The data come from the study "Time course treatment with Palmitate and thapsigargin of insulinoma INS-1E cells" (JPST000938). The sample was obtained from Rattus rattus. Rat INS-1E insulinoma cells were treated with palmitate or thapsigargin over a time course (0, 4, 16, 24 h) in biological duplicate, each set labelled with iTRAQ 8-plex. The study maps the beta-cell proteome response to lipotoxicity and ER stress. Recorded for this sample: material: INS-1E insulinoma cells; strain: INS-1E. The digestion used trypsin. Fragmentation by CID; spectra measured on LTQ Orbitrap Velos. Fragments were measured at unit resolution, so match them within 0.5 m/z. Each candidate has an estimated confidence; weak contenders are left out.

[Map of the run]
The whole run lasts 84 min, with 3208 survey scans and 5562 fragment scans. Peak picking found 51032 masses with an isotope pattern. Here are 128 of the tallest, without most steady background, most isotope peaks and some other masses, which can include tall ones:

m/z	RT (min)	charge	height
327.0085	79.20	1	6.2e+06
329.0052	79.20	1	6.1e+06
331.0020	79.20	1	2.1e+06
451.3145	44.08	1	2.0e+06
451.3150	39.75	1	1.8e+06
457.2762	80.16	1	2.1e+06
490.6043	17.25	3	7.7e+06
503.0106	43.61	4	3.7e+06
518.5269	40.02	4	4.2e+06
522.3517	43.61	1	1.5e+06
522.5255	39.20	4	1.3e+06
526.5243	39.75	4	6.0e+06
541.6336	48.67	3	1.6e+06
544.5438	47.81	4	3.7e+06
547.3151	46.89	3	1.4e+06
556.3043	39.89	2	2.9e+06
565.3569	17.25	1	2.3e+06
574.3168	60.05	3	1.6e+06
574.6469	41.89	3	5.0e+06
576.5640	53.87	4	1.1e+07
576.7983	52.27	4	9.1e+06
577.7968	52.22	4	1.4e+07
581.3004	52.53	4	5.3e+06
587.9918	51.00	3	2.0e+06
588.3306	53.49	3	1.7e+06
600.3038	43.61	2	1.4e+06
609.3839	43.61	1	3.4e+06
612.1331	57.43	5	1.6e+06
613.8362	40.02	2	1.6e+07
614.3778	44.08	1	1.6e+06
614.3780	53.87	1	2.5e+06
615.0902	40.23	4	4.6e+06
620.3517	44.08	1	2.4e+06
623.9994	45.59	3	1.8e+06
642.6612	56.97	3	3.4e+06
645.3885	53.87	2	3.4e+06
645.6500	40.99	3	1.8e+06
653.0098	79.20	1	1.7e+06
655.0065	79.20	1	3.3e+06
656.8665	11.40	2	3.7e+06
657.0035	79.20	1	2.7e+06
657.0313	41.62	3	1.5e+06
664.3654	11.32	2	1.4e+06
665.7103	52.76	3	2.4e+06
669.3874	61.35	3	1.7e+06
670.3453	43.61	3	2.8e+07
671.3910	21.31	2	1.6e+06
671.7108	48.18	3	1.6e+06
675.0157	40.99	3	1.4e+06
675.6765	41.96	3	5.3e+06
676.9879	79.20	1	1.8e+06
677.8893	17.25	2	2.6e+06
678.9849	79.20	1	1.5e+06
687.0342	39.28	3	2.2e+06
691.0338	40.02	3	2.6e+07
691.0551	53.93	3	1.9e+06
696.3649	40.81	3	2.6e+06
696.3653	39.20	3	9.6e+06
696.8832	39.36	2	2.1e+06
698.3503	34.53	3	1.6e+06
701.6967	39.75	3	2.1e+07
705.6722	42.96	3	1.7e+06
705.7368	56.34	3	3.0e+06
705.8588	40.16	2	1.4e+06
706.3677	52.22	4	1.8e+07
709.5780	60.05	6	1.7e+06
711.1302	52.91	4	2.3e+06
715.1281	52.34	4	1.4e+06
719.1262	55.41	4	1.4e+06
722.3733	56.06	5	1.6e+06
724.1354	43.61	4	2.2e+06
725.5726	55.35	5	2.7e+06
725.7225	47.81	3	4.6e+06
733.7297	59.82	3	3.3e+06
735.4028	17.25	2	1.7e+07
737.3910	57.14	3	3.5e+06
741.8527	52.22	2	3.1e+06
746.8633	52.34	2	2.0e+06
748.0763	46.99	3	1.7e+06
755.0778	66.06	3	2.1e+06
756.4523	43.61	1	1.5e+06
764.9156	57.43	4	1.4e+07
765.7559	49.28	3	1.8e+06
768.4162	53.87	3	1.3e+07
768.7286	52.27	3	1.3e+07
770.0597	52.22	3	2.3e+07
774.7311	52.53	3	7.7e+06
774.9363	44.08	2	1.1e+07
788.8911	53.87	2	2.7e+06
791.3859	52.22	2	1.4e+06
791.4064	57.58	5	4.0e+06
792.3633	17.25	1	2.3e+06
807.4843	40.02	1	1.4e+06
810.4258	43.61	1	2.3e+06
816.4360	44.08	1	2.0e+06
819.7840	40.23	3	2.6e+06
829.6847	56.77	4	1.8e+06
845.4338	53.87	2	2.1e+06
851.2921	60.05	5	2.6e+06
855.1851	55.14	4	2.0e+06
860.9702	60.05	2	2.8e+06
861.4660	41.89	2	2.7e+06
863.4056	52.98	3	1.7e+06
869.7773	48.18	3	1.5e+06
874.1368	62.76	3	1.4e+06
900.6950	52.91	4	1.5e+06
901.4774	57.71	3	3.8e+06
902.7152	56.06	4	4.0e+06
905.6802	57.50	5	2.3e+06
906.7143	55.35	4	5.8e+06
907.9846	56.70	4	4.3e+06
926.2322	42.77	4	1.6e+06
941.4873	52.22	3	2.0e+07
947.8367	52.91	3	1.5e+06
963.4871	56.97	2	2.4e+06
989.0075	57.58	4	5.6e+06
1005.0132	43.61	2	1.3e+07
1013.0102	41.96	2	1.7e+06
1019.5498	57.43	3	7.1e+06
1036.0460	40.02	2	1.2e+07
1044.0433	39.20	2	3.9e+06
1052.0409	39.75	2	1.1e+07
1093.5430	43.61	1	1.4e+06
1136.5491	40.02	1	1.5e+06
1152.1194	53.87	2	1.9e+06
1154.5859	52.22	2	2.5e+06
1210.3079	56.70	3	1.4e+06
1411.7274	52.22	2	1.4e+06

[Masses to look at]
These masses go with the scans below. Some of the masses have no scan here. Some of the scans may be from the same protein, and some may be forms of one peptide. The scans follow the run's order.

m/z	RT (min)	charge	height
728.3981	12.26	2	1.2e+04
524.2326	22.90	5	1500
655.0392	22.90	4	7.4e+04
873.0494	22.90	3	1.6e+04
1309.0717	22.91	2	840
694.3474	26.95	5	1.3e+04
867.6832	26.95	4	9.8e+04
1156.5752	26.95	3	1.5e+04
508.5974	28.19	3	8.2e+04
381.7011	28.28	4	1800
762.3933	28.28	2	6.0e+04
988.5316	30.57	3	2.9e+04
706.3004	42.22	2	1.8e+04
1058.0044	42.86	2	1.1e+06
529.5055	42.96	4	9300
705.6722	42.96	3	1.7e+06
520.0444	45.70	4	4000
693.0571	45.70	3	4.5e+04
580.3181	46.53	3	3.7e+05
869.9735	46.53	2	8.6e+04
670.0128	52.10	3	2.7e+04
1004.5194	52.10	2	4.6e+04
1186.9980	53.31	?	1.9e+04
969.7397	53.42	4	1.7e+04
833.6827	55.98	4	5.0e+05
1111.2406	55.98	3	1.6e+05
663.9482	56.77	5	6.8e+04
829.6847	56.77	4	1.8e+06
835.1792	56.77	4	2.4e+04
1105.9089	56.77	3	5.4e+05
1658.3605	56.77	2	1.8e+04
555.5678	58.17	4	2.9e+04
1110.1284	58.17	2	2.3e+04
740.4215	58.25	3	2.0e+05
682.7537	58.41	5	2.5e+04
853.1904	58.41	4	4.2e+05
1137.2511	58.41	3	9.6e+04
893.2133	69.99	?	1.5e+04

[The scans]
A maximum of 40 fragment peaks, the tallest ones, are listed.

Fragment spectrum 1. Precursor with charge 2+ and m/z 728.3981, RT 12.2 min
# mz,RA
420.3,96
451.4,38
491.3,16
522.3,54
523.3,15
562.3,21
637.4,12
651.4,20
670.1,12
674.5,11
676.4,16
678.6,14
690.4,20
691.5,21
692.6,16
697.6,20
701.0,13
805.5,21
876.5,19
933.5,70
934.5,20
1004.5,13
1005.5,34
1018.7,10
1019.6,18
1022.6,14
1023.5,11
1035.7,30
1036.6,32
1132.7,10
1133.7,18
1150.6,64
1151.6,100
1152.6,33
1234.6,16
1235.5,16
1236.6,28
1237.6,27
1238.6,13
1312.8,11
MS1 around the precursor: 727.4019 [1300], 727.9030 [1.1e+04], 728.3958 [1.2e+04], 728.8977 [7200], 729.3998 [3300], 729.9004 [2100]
What each peak is: b1 420.3, y1 451.4, b2 491.3, y2 522.3, y2 13C 523.3, b3 562.3, y3 637.4, b4 690.4, y5-H2O 876.5, b7 1005.5, y7-NH3 1019.6, y7 1036.6
Possible peptides:
- [+304.2054]-DAAQQ[+0.9840]DAK[+304.2054] (0.55)
- [+304.2054]-DAAQ[+0.9840]QDAK[+304.2054] (0.35)
- [+304.2054]-DAAQQDAK[+304.2054] picked at isotope +1 (0.05)
Protein: Ubiquitin domain-containing protein UBFD1 (Ubfd1, A6I8V8, Rattus norvegicus)

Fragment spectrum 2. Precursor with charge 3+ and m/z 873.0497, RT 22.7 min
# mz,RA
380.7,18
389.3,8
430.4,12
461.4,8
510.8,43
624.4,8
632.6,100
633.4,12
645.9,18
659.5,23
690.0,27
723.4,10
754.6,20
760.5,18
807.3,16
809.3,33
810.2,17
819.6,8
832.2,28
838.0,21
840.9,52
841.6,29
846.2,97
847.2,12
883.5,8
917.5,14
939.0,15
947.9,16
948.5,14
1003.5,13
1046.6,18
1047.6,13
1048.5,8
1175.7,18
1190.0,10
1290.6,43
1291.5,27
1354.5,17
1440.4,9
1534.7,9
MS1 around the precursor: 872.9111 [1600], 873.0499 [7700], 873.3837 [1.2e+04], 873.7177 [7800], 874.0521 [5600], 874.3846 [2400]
What each peak is: y5++ 389.3, y3 430.4, b1 461.4, y8++ 510.8, y10++ or y15+++ 632.6, y11++ 690.0, b3 723.4, y12++ 754.6, y5-NH3 760.5, y14++ 883.5, y15-H2O++ 939.0, y15++ 947.9, y8-NH3 1003.5, b8 1354.5
Possible peptides:
- [+304.2054]-RM[+15.9949]DEEEEDNEGGEW[+31.9898]ERVR (0.85)
Protein: Eukaryotic translation initiation factor 3 subunit C (Eif3c, B5DFC8, Rattus norvegicus)

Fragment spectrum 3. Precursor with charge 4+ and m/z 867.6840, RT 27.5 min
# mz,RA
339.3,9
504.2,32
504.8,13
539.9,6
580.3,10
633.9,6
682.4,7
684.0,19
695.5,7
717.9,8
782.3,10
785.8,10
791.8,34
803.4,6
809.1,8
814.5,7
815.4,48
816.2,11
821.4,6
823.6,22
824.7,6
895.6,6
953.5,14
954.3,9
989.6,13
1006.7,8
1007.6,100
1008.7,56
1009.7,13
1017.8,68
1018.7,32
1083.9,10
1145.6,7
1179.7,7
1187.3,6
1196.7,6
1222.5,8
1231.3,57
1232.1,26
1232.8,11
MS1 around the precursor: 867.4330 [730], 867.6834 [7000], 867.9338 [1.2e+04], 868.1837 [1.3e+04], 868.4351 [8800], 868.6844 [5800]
What each peak is: y7++ 504.2, y8++ 539.9, y2 580.3, b9++ 684.0, y3 695.5, y12++ 717.9, y13++ or b11++ 782.3, b20+++ 821.4, y5 823.6, y5 13C 824.7, y16++ or b14++ 953.5, y7-H2O 989.6, b26+++ 1006.7, y7 1007.6, y7 13C 1008.7, b15++ 1017.8, y9 1179.7, b20++ 1231.3
Possible peptides:
- [+42.0106]-M[+15.9949]EEGGRDK[+304.2054]TPVQSQQPSATAPSGADEK[+304.2054] (0.99)
Protein: 26S proteasome non-ATPase regulatory subunit 2 (Psmd2, Q4FZT9, Rattus norvegicus)

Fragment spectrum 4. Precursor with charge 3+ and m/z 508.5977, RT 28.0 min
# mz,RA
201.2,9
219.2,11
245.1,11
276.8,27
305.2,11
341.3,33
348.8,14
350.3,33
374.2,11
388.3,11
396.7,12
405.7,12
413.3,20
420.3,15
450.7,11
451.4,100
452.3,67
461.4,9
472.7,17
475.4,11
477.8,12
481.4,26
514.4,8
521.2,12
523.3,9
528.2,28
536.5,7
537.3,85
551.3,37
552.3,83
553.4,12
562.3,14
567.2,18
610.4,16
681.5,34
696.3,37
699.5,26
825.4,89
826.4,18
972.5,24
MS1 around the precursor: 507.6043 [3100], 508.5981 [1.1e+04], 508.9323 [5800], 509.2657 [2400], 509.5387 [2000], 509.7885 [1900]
What each peak is: y2++ 276.8, y3++ 350.3, b4++ 413.3, y1 451.4, b5-H2O++ 477.8, y2 552.3, y2 13C 553.4, b2 567.2, y3-H2O 681.5, b3 696.3, y3 699.5, b4 825.4, b4 13C 826.4, b5 972.5
Possible peptides:
- [+304.2054]-M[+15.9949]DEEFTK[+304.2054] (0.99)
Protein: Eukaryotic translation initiation factor 3 subunit C (Eif3c, B5DFC8, Rattus norvegicus)

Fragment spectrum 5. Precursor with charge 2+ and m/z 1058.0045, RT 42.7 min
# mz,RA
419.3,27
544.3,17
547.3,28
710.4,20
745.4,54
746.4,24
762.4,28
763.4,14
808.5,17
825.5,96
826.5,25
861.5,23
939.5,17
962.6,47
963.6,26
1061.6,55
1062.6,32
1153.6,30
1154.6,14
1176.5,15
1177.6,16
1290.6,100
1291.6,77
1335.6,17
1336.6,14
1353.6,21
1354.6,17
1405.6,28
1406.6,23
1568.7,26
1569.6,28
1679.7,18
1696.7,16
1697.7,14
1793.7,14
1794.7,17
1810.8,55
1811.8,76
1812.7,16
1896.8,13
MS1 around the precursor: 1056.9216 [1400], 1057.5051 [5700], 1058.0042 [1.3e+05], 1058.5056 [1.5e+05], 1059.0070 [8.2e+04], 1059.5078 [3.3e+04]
What each peak is: b1 419.3, y5 544.3, b2 547.3, b3 710.4, y6-NH3 745.4, y6-NH3 13C 746.4, y6 762.4, y6 13C 763.4, b4-NH3 808.5, b4 825.5, b4 13C 826.5, y7 861.5, b5 939.5, y8 962.6, y8 13C 963.6, y9 1061.6, y9 13C 1062.6, b7 1153.6, b7 13C 1154.6, y10 1176.5, y11 1290.6, y11 13C 1291.6, b9-H2O 1335.6, b9 1353.6, b9 13C 1354.6, y12 1405.6, y12 13C 1406.6, y13 1568.7, y13 13C 1569.6, y14-NH3 1679.7, y14 1696.7, y14 13C 1697.7
Possible peptides:
- [+304.2054]-NQYDNDVTVW[+31.9898]SPQGR (0.90)
Protein: Proteasome subunit alpha type-1 (Psma1, P18420, Rattus norvegicus)

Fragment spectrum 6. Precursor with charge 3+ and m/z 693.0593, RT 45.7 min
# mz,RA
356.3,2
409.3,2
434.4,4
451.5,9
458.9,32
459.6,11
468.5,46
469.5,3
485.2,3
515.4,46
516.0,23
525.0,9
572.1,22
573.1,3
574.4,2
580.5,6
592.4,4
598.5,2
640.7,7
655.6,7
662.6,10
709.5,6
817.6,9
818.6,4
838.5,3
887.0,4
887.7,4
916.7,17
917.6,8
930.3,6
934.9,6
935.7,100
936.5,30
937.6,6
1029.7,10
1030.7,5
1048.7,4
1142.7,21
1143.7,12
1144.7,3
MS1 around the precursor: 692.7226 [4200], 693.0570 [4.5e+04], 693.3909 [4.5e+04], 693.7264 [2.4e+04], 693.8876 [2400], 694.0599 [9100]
What each peak is: y1 451.5, b6++ 458.9, y5++ 468.5, b7++ 515.4, y6++ 525.0, b8++ 572.1, b3-H2O 574.4, y2 580.5, b3 592.4, y3 709.5, b5 817.6, b5 13C 818.6, y4 838.5, b6 916.7, y5 935.7, y5 13C 936.5, b7 1029.7, y6 1048.7, b8 1142.7, b8 13C 1143.7
Possible peptides:
- [+304.2054]-ESAPQVLLPEEEK[+304.2054] (0.99)
Protein: Rho guanine nucleotide exchange factor 7 (Arhgef7, A0A8I6AP31, Rattus norvegicus)

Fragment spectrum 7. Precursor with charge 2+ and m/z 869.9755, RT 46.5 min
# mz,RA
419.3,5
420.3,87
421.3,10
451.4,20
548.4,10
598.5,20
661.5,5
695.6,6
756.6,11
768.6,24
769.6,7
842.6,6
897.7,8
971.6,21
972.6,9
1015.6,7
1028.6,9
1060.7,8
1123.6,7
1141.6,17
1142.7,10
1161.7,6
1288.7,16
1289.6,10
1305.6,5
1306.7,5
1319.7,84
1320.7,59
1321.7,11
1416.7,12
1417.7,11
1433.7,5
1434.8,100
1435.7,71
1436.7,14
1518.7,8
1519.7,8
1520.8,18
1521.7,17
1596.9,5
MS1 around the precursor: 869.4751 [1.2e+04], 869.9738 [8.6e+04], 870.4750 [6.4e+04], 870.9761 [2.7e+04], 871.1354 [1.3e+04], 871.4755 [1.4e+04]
What each peak is: b1 420.3, b1 13C 421.3, y1 451.4, y2 598.5, b4-H2O 661.5, y4 768.6, y4 13C 769.6, b5 842.6, y5 897.7, b6 971.6, b6 13C 972.6, b7 1028.6, y6 1060.7, b8-H2O 1123.6, b8 1141.6, b8 13C 1142.7, y7 1161.7, b9 1288.7, b9 13C 1289.6, y9 1319.7, y9 13C 1320.7
Possible peptides:
- [+304.2054]-N[+0.9840]GTTYEGIFK[+304.2054] (0.95)
Protein: Ataxin 2-like (Atxn2l, A0A8J8XYP8, Rattus norvegicus)

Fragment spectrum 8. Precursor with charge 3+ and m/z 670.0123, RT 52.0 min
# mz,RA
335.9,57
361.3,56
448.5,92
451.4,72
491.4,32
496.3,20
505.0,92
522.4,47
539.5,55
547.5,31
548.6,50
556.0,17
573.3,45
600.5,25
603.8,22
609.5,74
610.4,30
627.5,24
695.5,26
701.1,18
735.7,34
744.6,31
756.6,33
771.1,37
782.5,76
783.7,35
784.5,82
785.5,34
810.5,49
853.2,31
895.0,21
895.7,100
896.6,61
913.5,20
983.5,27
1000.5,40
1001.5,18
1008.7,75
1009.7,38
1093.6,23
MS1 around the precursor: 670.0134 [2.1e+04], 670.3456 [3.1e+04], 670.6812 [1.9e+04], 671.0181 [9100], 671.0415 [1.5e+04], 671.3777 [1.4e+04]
What each peak is: y6++ 335.9, y3 361.3, b2 491.4, b7-H2O++ 539.5, b7++ 548.6, y5 573.3, b4 782.5, b4 13C 783.7, y7 784.5, y7 13C 785.5, b13++ 853.2, b5 895.7, b5 13C 896.6, y8 913.5, y9-NH3 983.5, y9 1000.5, y9 13C 1001.5, b6 1008.7, b6 13C 1009.7
Possible peptides:
- [+304.2054]-SVYQLLSENPPDGER (0.99)
Protein: THO complex subunit 1 (Thoc1, A0ABK0LAE4, Rattus norvegicus)

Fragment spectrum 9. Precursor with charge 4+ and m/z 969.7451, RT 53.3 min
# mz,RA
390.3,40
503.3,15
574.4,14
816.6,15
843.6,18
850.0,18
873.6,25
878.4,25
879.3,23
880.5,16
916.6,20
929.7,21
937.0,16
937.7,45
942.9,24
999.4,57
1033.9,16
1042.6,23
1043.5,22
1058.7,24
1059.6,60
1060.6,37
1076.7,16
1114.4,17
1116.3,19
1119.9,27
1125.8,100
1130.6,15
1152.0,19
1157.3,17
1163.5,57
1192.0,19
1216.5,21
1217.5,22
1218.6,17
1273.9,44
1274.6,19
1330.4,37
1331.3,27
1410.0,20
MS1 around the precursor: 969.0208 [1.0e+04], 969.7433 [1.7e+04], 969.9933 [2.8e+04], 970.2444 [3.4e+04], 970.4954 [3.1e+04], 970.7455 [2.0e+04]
What each peak is: y3 390.3, y4 503.3, y5 574.4, y8 873.6, b11++ 878.4, b12++ 942.9, b13++ 999.4, b14++ or y10-NH3 1042.6, y10 1059.6, y10 13C 1060.6, b15++ or y22-H2O++ 1116.3, y11 1130.6, b16++ 1152.0, b17++ 1216.5, y12 1217.5, y12 13C 1218.6, b18++ 1273.9, b19++ 1330.4
Possible peptides:
- [+304.2054]-K[+304.2054]FQDLSEGNGAQLSFAEDISAGENGQALSQR (0.99)
Protein: Ribosomal RNA processing 1B (Rrp1b, A0ABK0LB97, Rattus norvegicus)

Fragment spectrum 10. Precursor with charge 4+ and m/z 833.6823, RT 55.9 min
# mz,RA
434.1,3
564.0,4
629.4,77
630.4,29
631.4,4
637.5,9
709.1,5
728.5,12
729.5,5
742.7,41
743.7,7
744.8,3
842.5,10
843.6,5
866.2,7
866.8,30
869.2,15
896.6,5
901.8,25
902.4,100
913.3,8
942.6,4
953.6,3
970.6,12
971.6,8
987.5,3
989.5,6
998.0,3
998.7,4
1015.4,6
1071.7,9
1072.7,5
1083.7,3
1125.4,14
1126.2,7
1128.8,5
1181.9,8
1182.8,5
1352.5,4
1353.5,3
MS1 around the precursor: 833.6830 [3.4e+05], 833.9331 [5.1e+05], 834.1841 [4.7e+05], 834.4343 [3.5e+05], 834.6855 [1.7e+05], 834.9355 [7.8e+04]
What each peak is: b2++ 434.1, b4++ 564.0, y5 629.4, y5 13C 630.4, b5++ 637.5, y6 728.5, y6 13C 729.5, b7++ 742.7, y7 842.5, y7 13C 843.6, b2 866.8, y8-NH3 953.6, y8 970.6, y8 13C 971.6, y9 1083.7, b13++ 1125.4, b14++ 1181.9, b17++ 1352.5
Possible peptides:
- [+304.2054]-EK[+304.2054]PYFPIP[+15.9949]EDC[+57.0215]TFIQNVPLEDR (0.30)
- [+304.2054]-EK[+304.2054]PYFP[+15.9949]IPEDC[+57.0215]TFIQNVPLEDR (0.05)
Localization is not certain.
Protein: Heterogeneous nuclear ribonucleoprotein U (Hnrnpu, Q6IMY8, Rattus norvegicus), if the peptide is right

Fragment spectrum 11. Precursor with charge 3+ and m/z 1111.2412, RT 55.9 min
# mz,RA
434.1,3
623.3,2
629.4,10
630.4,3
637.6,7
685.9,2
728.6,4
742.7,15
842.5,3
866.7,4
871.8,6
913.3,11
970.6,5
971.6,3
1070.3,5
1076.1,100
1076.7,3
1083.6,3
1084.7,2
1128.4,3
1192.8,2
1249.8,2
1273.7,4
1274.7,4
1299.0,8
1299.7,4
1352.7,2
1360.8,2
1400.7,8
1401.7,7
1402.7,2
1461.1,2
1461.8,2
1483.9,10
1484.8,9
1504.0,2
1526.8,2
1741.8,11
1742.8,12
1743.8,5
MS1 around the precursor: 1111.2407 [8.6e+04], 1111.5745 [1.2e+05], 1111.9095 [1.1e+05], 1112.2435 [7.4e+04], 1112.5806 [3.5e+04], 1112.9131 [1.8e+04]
What each peak is: y5 629.4, y5 13C 630.4, b5++ 637.6, b6++ 685.9, y6 728.6, b7++ 742.7, y7 842.5, b2 866.7, y8 970.6, y8 13C 971.6, y9 1083.6, y9 13C 1084.7, b5 1273.7, b5 13C 1274.7, b18++ 1400.7, b7 1483.9, b7 13C 1484.8
Possible peptides:
- [+304.2054]-EK[+304.2054]PYFPIP[+15.9949]EDC[+57.0215]TFIQNVPLEDR (0.65)
Protein: Heterogeneous nuclear ribonucleoprotein U (Hnrnpu, Q6IMY8, Rattus norvegicus), if the peptide is right

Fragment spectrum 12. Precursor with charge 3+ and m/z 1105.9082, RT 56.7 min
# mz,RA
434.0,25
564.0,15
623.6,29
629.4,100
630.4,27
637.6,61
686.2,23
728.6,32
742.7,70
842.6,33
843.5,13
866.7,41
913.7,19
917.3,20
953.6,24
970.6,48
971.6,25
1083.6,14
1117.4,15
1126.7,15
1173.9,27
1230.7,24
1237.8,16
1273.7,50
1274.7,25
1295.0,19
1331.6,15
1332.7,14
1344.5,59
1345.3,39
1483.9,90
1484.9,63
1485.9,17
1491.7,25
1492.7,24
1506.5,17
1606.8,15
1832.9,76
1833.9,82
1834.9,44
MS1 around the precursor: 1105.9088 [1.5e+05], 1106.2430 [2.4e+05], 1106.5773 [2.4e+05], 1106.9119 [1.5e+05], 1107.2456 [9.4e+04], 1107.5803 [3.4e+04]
What each peak is: b2++ 434.0, b4++ 564.0, y5 629.4, y5 13C 630.4, b5++ 637.6, b6++ 686.2, y6 728.6, b7++ 742.7, y7 842.6, y7 13C 843.5, b2 866.7, y15++ 917.3, y8-NH3 953.6, y8 970.6, y8 13C 971.6, y9 1083.6, b13++ 1117.4, b4 1126.7, b14++ 1173.9, y10 1230.7, b15++ 1237.8, b5 1273.7, b5 13C 1274.7, b16++ 1295.0, b17++ 1344.5, b7 1483.9, b7 13C 1484.9, y12 1491.7, y12 13C 1492.7, y13 1606.8, y15 1832.9, y15 13C 1833.9
Possible peptides:
- [+304.2054]-EK[+304.2054]PYFPIPEDC[+57.0215]TFIQNVPLEDR (0.99)
Protein: Heterogeneous nuclear ribonucleoprotein U (Hnrnpu, Q6IMY8, Rattus norvegicus)

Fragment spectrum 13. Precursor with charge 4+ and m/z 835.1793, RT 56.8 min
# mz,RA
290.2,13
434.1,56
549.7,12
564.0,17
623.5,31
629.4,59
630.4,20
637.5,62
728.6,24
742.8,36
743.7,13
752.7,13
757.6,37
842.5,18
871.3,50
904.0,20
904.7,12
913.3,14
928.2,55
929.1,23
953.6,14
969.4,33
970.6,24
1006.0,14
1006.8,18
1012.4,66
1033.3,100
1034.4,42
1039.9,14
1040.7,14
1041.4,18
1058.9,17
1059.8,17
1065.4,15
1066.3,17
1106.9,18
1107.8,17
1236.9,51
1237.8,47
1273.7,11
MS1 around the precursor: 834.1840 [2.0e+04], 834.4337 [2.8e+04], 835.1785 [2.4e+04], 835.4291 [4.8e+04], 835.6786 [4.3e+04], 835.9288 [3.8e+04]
What each peak is: no assignments
Possible peptides: no confident match

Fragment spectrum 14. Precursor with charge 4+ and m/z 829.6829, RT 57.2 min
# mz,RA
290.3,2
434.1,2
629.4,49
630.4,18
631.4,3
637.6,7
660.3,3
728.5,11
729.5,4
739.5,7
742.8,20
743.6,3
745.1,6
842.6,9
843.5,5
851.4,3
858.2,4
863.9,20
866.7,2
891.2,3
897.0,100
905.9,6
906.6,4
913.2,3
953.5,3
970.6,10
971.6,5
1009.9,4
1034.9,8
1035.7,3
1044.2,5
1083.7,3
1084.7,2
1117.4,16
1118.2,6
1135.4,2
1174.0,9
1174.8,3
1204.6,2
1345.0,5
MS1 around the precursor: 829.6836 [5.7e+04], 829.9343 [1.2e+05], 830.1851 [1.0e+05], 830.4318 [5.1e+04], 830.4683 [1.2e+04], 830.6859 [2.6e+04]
The same neutral mass as scan 12, at another charge and at about the same time. The peaks in common include scan 12's b7++, b13++, b14++, y5, y6, y7, y8 and y9.
What each peak is: y2 290.3, y5 629.4, y5 13C 630.4, b5++ 637.6, y6 728.5, y6 13C 729.5, b7++ 742.8, y7 842.6, y7 13C 843.5, b2 866.7, b10++ 913.2, y8-NH3 953.5, y8 970.6, y8 13C 971.6, b12-H2O++ 1034.9, y9 1083.7, y9 13C 1084.7, b13++ 1117.4, b14++ 1174.0
Possible peptides:
- [+304.2054]-EK[+304.2054]PYFPIPEDC[+57.0215]TFIQNVPLEDR (0.99)
Protein: Heterogeneous nuclear ribonucleoprotein U (Hnrnpu, Q6IMY8, Rattus norvegicus)

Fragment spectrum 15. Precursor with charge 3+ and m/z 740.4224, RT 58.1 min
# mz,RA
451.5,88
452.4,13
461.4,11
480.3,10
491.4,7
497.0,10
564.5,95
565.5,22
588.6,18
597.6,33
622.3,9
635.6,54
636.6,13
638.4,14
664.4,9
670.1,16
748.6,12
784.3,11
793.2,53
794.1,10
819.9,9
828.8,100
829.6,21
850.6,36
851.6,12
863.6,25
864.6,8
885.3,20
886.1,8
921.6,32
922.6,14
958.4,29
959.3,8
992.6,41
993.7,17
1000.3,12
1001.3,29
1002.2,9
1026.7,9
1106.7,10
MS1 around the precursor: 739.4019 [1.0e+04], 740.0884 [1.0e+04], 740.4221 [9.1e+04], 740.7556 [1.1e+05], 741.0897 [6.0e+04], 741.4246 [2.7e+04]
What each peak is: y1 451.5, y1 13C 452.4, b2 491.4, b7++ 497.0, y2 564.5, y2 13C 565.5, b9-H2O++ 588.6, b9++ 597.6, y3 635.6, y3 13C 636.6, b3 638.4, b10-H2O++ 670.1, y4 748.6, b12++ 793.2, b13++ 828.8, b5 850.6, b5 13C 851.6, y5 863.6, y5 13C 864.6, b14++ 885.3, b6 921.6, b7 992.6, b7 13C 993.7, y6 1026.7, b8 1106.7
Possible peptides:
- [+304.2054]-ADFVLAANSYDLAIK[+304.2054] (0.99)
Protein: Peptidyl-prolyl cis-trans isomerase FKBP8 (Fkbp8, Q3B7U9, Rattus norvegicus)

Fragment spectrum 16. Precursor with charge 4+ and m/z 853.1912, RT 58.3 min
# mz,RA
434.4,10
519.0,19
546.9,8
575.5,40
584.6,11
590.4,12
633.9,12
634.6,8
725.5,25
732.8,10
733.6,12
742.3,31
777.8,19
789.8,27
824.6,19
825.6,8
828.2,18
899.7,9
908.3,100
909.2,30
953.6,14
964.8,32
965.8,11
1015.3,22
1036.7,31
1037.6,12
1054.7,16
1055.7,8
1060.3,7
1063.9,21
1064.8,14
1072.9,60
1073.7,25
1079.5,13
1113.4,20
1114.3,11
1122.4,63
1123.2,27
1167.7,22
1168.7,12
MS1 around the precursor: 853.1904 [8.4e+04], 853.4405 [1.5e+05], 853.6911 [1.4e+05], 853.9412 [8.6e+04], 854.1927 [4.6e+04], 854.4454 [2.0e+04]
What each peak is: b1 434.4, b7++ 584.6, y7++ 590.4, b3 725.5, y10++ 777.8, b4 824.6, b4 13C 825.6, y11++ 828.2, y12++ 908.3, b5 953.6, y13++ 964.8, y14++ 1015.3, b6-H2O 1036.7, b6 1054.7, b6 13C 1055.7, y15++ 1072.9, y16++ 1122.4, b7 1167.7, b7 13C 1168.7
Possible peptides:
- [+304.2054]-EYQVETIVDTLC[+57.0215]TNM[+15.9949]LSDK[+304.2054]EQLR (0.99)
Protein: Cullin-associated NEDD8-dissociated protein 1 (Cand1, P97536, Rattus norvegicus)

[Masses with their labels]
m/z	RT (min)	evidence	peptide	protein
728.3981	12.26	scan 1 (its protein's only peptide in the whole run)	[+304.2054]-DAAQQ[+0.9840]DAK[+304.2054] (modification uncertain)	Ubfd1 (rests on one peptide)
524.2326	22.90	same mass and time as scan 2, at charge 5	[+304.2054]-RM[+15.9949]DEEEEDNEGGEW[+31.9898]ERVR	Eif3c
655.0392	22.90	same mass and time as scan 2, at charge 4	[+304.2054]-RM[+15.9949]DEEEEDNEGGEW[+31.9898]ERVR	Eif3c
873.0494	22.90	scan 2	[+304.2054]-RM[+15.9949]DEEEEDNEGGEW[+31.9898]ERVR	Eif3c
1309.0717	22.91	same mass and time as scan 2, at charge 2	[+304.2054]-RM[+15.9949]DEEEEDNEGGEW[+31.9898]ERVR	Eif3c
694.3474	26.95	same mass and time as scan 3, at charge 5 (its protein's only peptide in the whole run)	[+42.0106]-M[+15.9949]EEGGRDK[+304.2054]TPVQSQQPSATAPSGADEK[+304.2054]	Psmd2 (rests on one peptide)
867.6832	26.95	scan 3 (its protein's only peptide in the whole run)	[+42.0106]-M[+15.9949]EEGGRDK[+304.2054]TPVQSQQPSATAPSGADEK[+304.2054]	Psmd2 (rests on one peptide)
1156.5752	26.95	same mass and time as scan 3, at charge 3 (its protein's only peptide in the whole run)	[+42.0106]-M[+15.9949]EEGGRDK[+304.2054]TPVQSQQPSATAPSGADEK[+304.2054]	Psmd2 (rests on one peptide)
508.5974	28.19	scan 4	[+304.2054]-M[+15.9949]DEEFTK[+304.2054]	Eif3c
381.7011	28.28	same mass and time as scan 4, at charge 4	[+304.2054]-M[+15.9949]DEEFTK[+304.2054]	Eif3c
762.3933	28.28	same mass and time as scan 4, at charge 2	[+304.2054]-M[+15.9949]DEEFTK[+304.2054]	Eif3c
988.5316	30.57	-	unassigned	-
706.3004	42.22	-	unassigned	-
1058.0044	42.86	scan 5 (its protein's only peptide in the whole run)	[+304.2054]-NQYDNDVTVW[+31.9898]SPQGR	Psma1 (rests on one peptide)
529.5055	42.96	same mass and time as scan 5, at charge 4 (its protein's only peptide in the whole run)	[+304.2054]-NQYDNDVTVW[+31.9898]SPQGR	Psma1 (rests on one peptide)
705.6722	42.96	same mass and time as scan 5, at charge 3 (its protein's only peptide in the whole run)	[+304.2054]-NQYDNDVTVW[+31.9898]SPQGR	Psma1 (rests on one peptide)
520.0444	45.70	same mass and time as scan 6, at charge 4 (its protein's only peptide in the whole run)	[+304.2054]-ESAPQVLLPEEEK[+304.2054]	Arhgef7 (rests on one peptide)
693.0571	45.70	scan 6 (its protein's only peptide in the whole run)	[+304.2054]-ESAPQVLLPEEEK[+304.2054]	Arhgef7 (rests on one peptide)
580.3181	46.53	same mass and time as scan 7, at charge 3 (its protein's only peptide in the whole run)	[+304.2054]-N[+0.9840]GTTYEGIFK[+304.2054]	Atxn2l (rests on one peptide)
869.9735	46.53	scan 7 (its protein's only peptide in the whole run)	[+304.2054]-N[+0.9840]GTTYEGIFK[+304.2054]	Atxn2l (rests on one peptide)
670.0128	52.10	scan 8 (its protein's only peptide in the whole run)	[+304.2054]-SVYQLLSENPPDGER	Thoc1 (rests on one peptide)
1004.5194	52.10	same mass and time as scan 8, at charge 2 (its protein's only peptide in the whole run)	[+304.2054]-SVYQLLSENPPDGER	Thoc1 (rests on one peptide)
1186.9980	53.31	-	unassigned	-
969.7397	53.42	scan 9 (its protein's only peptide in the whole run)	[+304.2054]-K[+304.2054]FQDLSEGNGAQLSFAEDISAGENGQALSQR	Rrp1b (rests on one peptide)
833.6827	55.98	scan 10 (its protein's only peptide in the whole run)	[+304.2054]-EK[+304.2054]PYFPIP[+15.9949]EDC[+57.0215]TFIQNVPLEDR (only a guess)	Hnrnpu, if the peptide is right (rests on one peptide)
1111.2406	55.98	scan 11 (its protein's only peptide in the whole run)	[+304.2054]-EK[+304.2054]PYFPIP[+15.9949]EDC[+57.0215]TFIQNVPLEDR (uncertain)	Hnrnpu, if the peptide is right (rests on one peptide)
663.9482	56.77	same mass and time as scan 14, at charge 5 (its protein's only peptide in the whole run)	[+304.2054]-EK[+304.2054]PYFPIPEDC[+57.0215]TFIQNVPLEDR	Hnrnpu (rests on one peptide)
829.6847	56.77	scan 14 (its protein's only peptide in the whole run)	[+304.2054]-EK[+304.2054]PYFPIPEDC[+57.0215]TFIQNVPLEDR	Hnrnpu (rests on one peptide)
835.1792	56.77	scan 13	unassigned	-
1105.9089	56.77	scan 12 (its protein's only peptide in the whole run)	[+304.2054]-EK[+304.2054]PYFPIPEDC[+57.0215]TFIQNVPLEDR	Hnrnpu (rests on one peptide)
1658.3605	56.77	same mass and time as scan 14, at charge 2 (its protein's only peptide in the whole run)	[+304.2054]-EK[+304.2054]PYFPIPEDC[+57.0215]TFIQNVPLEDR	Hnrnpu (rests on one peptide)
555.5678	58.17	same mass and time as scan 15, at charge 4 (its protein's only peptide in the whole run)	[+304.2054]-ADFVLAANSYDLAIK[+304.2054]	Fkbp8 (rests on one peptide)
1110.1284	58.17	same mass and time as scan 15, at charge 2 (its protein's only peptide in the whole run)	[+304.2054]-ADFVLAANSYDLAIK[+304.2054]	Fkbp8 (rests on one peptide)
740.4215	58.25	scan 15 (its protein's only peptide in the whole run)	[+304.2054]-ADFVLAANSYDLAIK[+304.2054]	Fkbp8 (rests on one peptide)
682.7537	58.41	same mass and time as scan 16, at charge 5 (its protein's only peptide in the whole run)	[+304.2054]-EYQVETIVDTLC[+57.0215]TNM[+15.9949]LSDK[+304.2054]EQLR	Cand1 (rests on one peptide)
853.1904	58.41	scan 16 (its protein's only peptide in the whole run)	[+304.2054]-EYQVETIVDTLC[+57.0215]TNM[+15.9949]LSDK[+304.2054]EQLR	Cand1 (rests on one peptide)
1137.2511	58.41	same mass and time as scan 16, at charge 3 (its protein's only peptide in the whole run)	[+304.2054]-EYQVETIVDTLC[+57.0215]TNM[+15.9949]LSDK[+304.2054]EQLR	Cand1 (rests on one peptide)
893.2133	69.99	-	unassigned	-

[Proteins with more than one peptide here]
- Scans 2 and 4: 2 peptides of Eukaryotic translation initiation factor 3 subunit C (Eif3c, B5DFC8, Rattus norvegicus). These scans cover residues 286-303 and 449-455 of its 911 residues.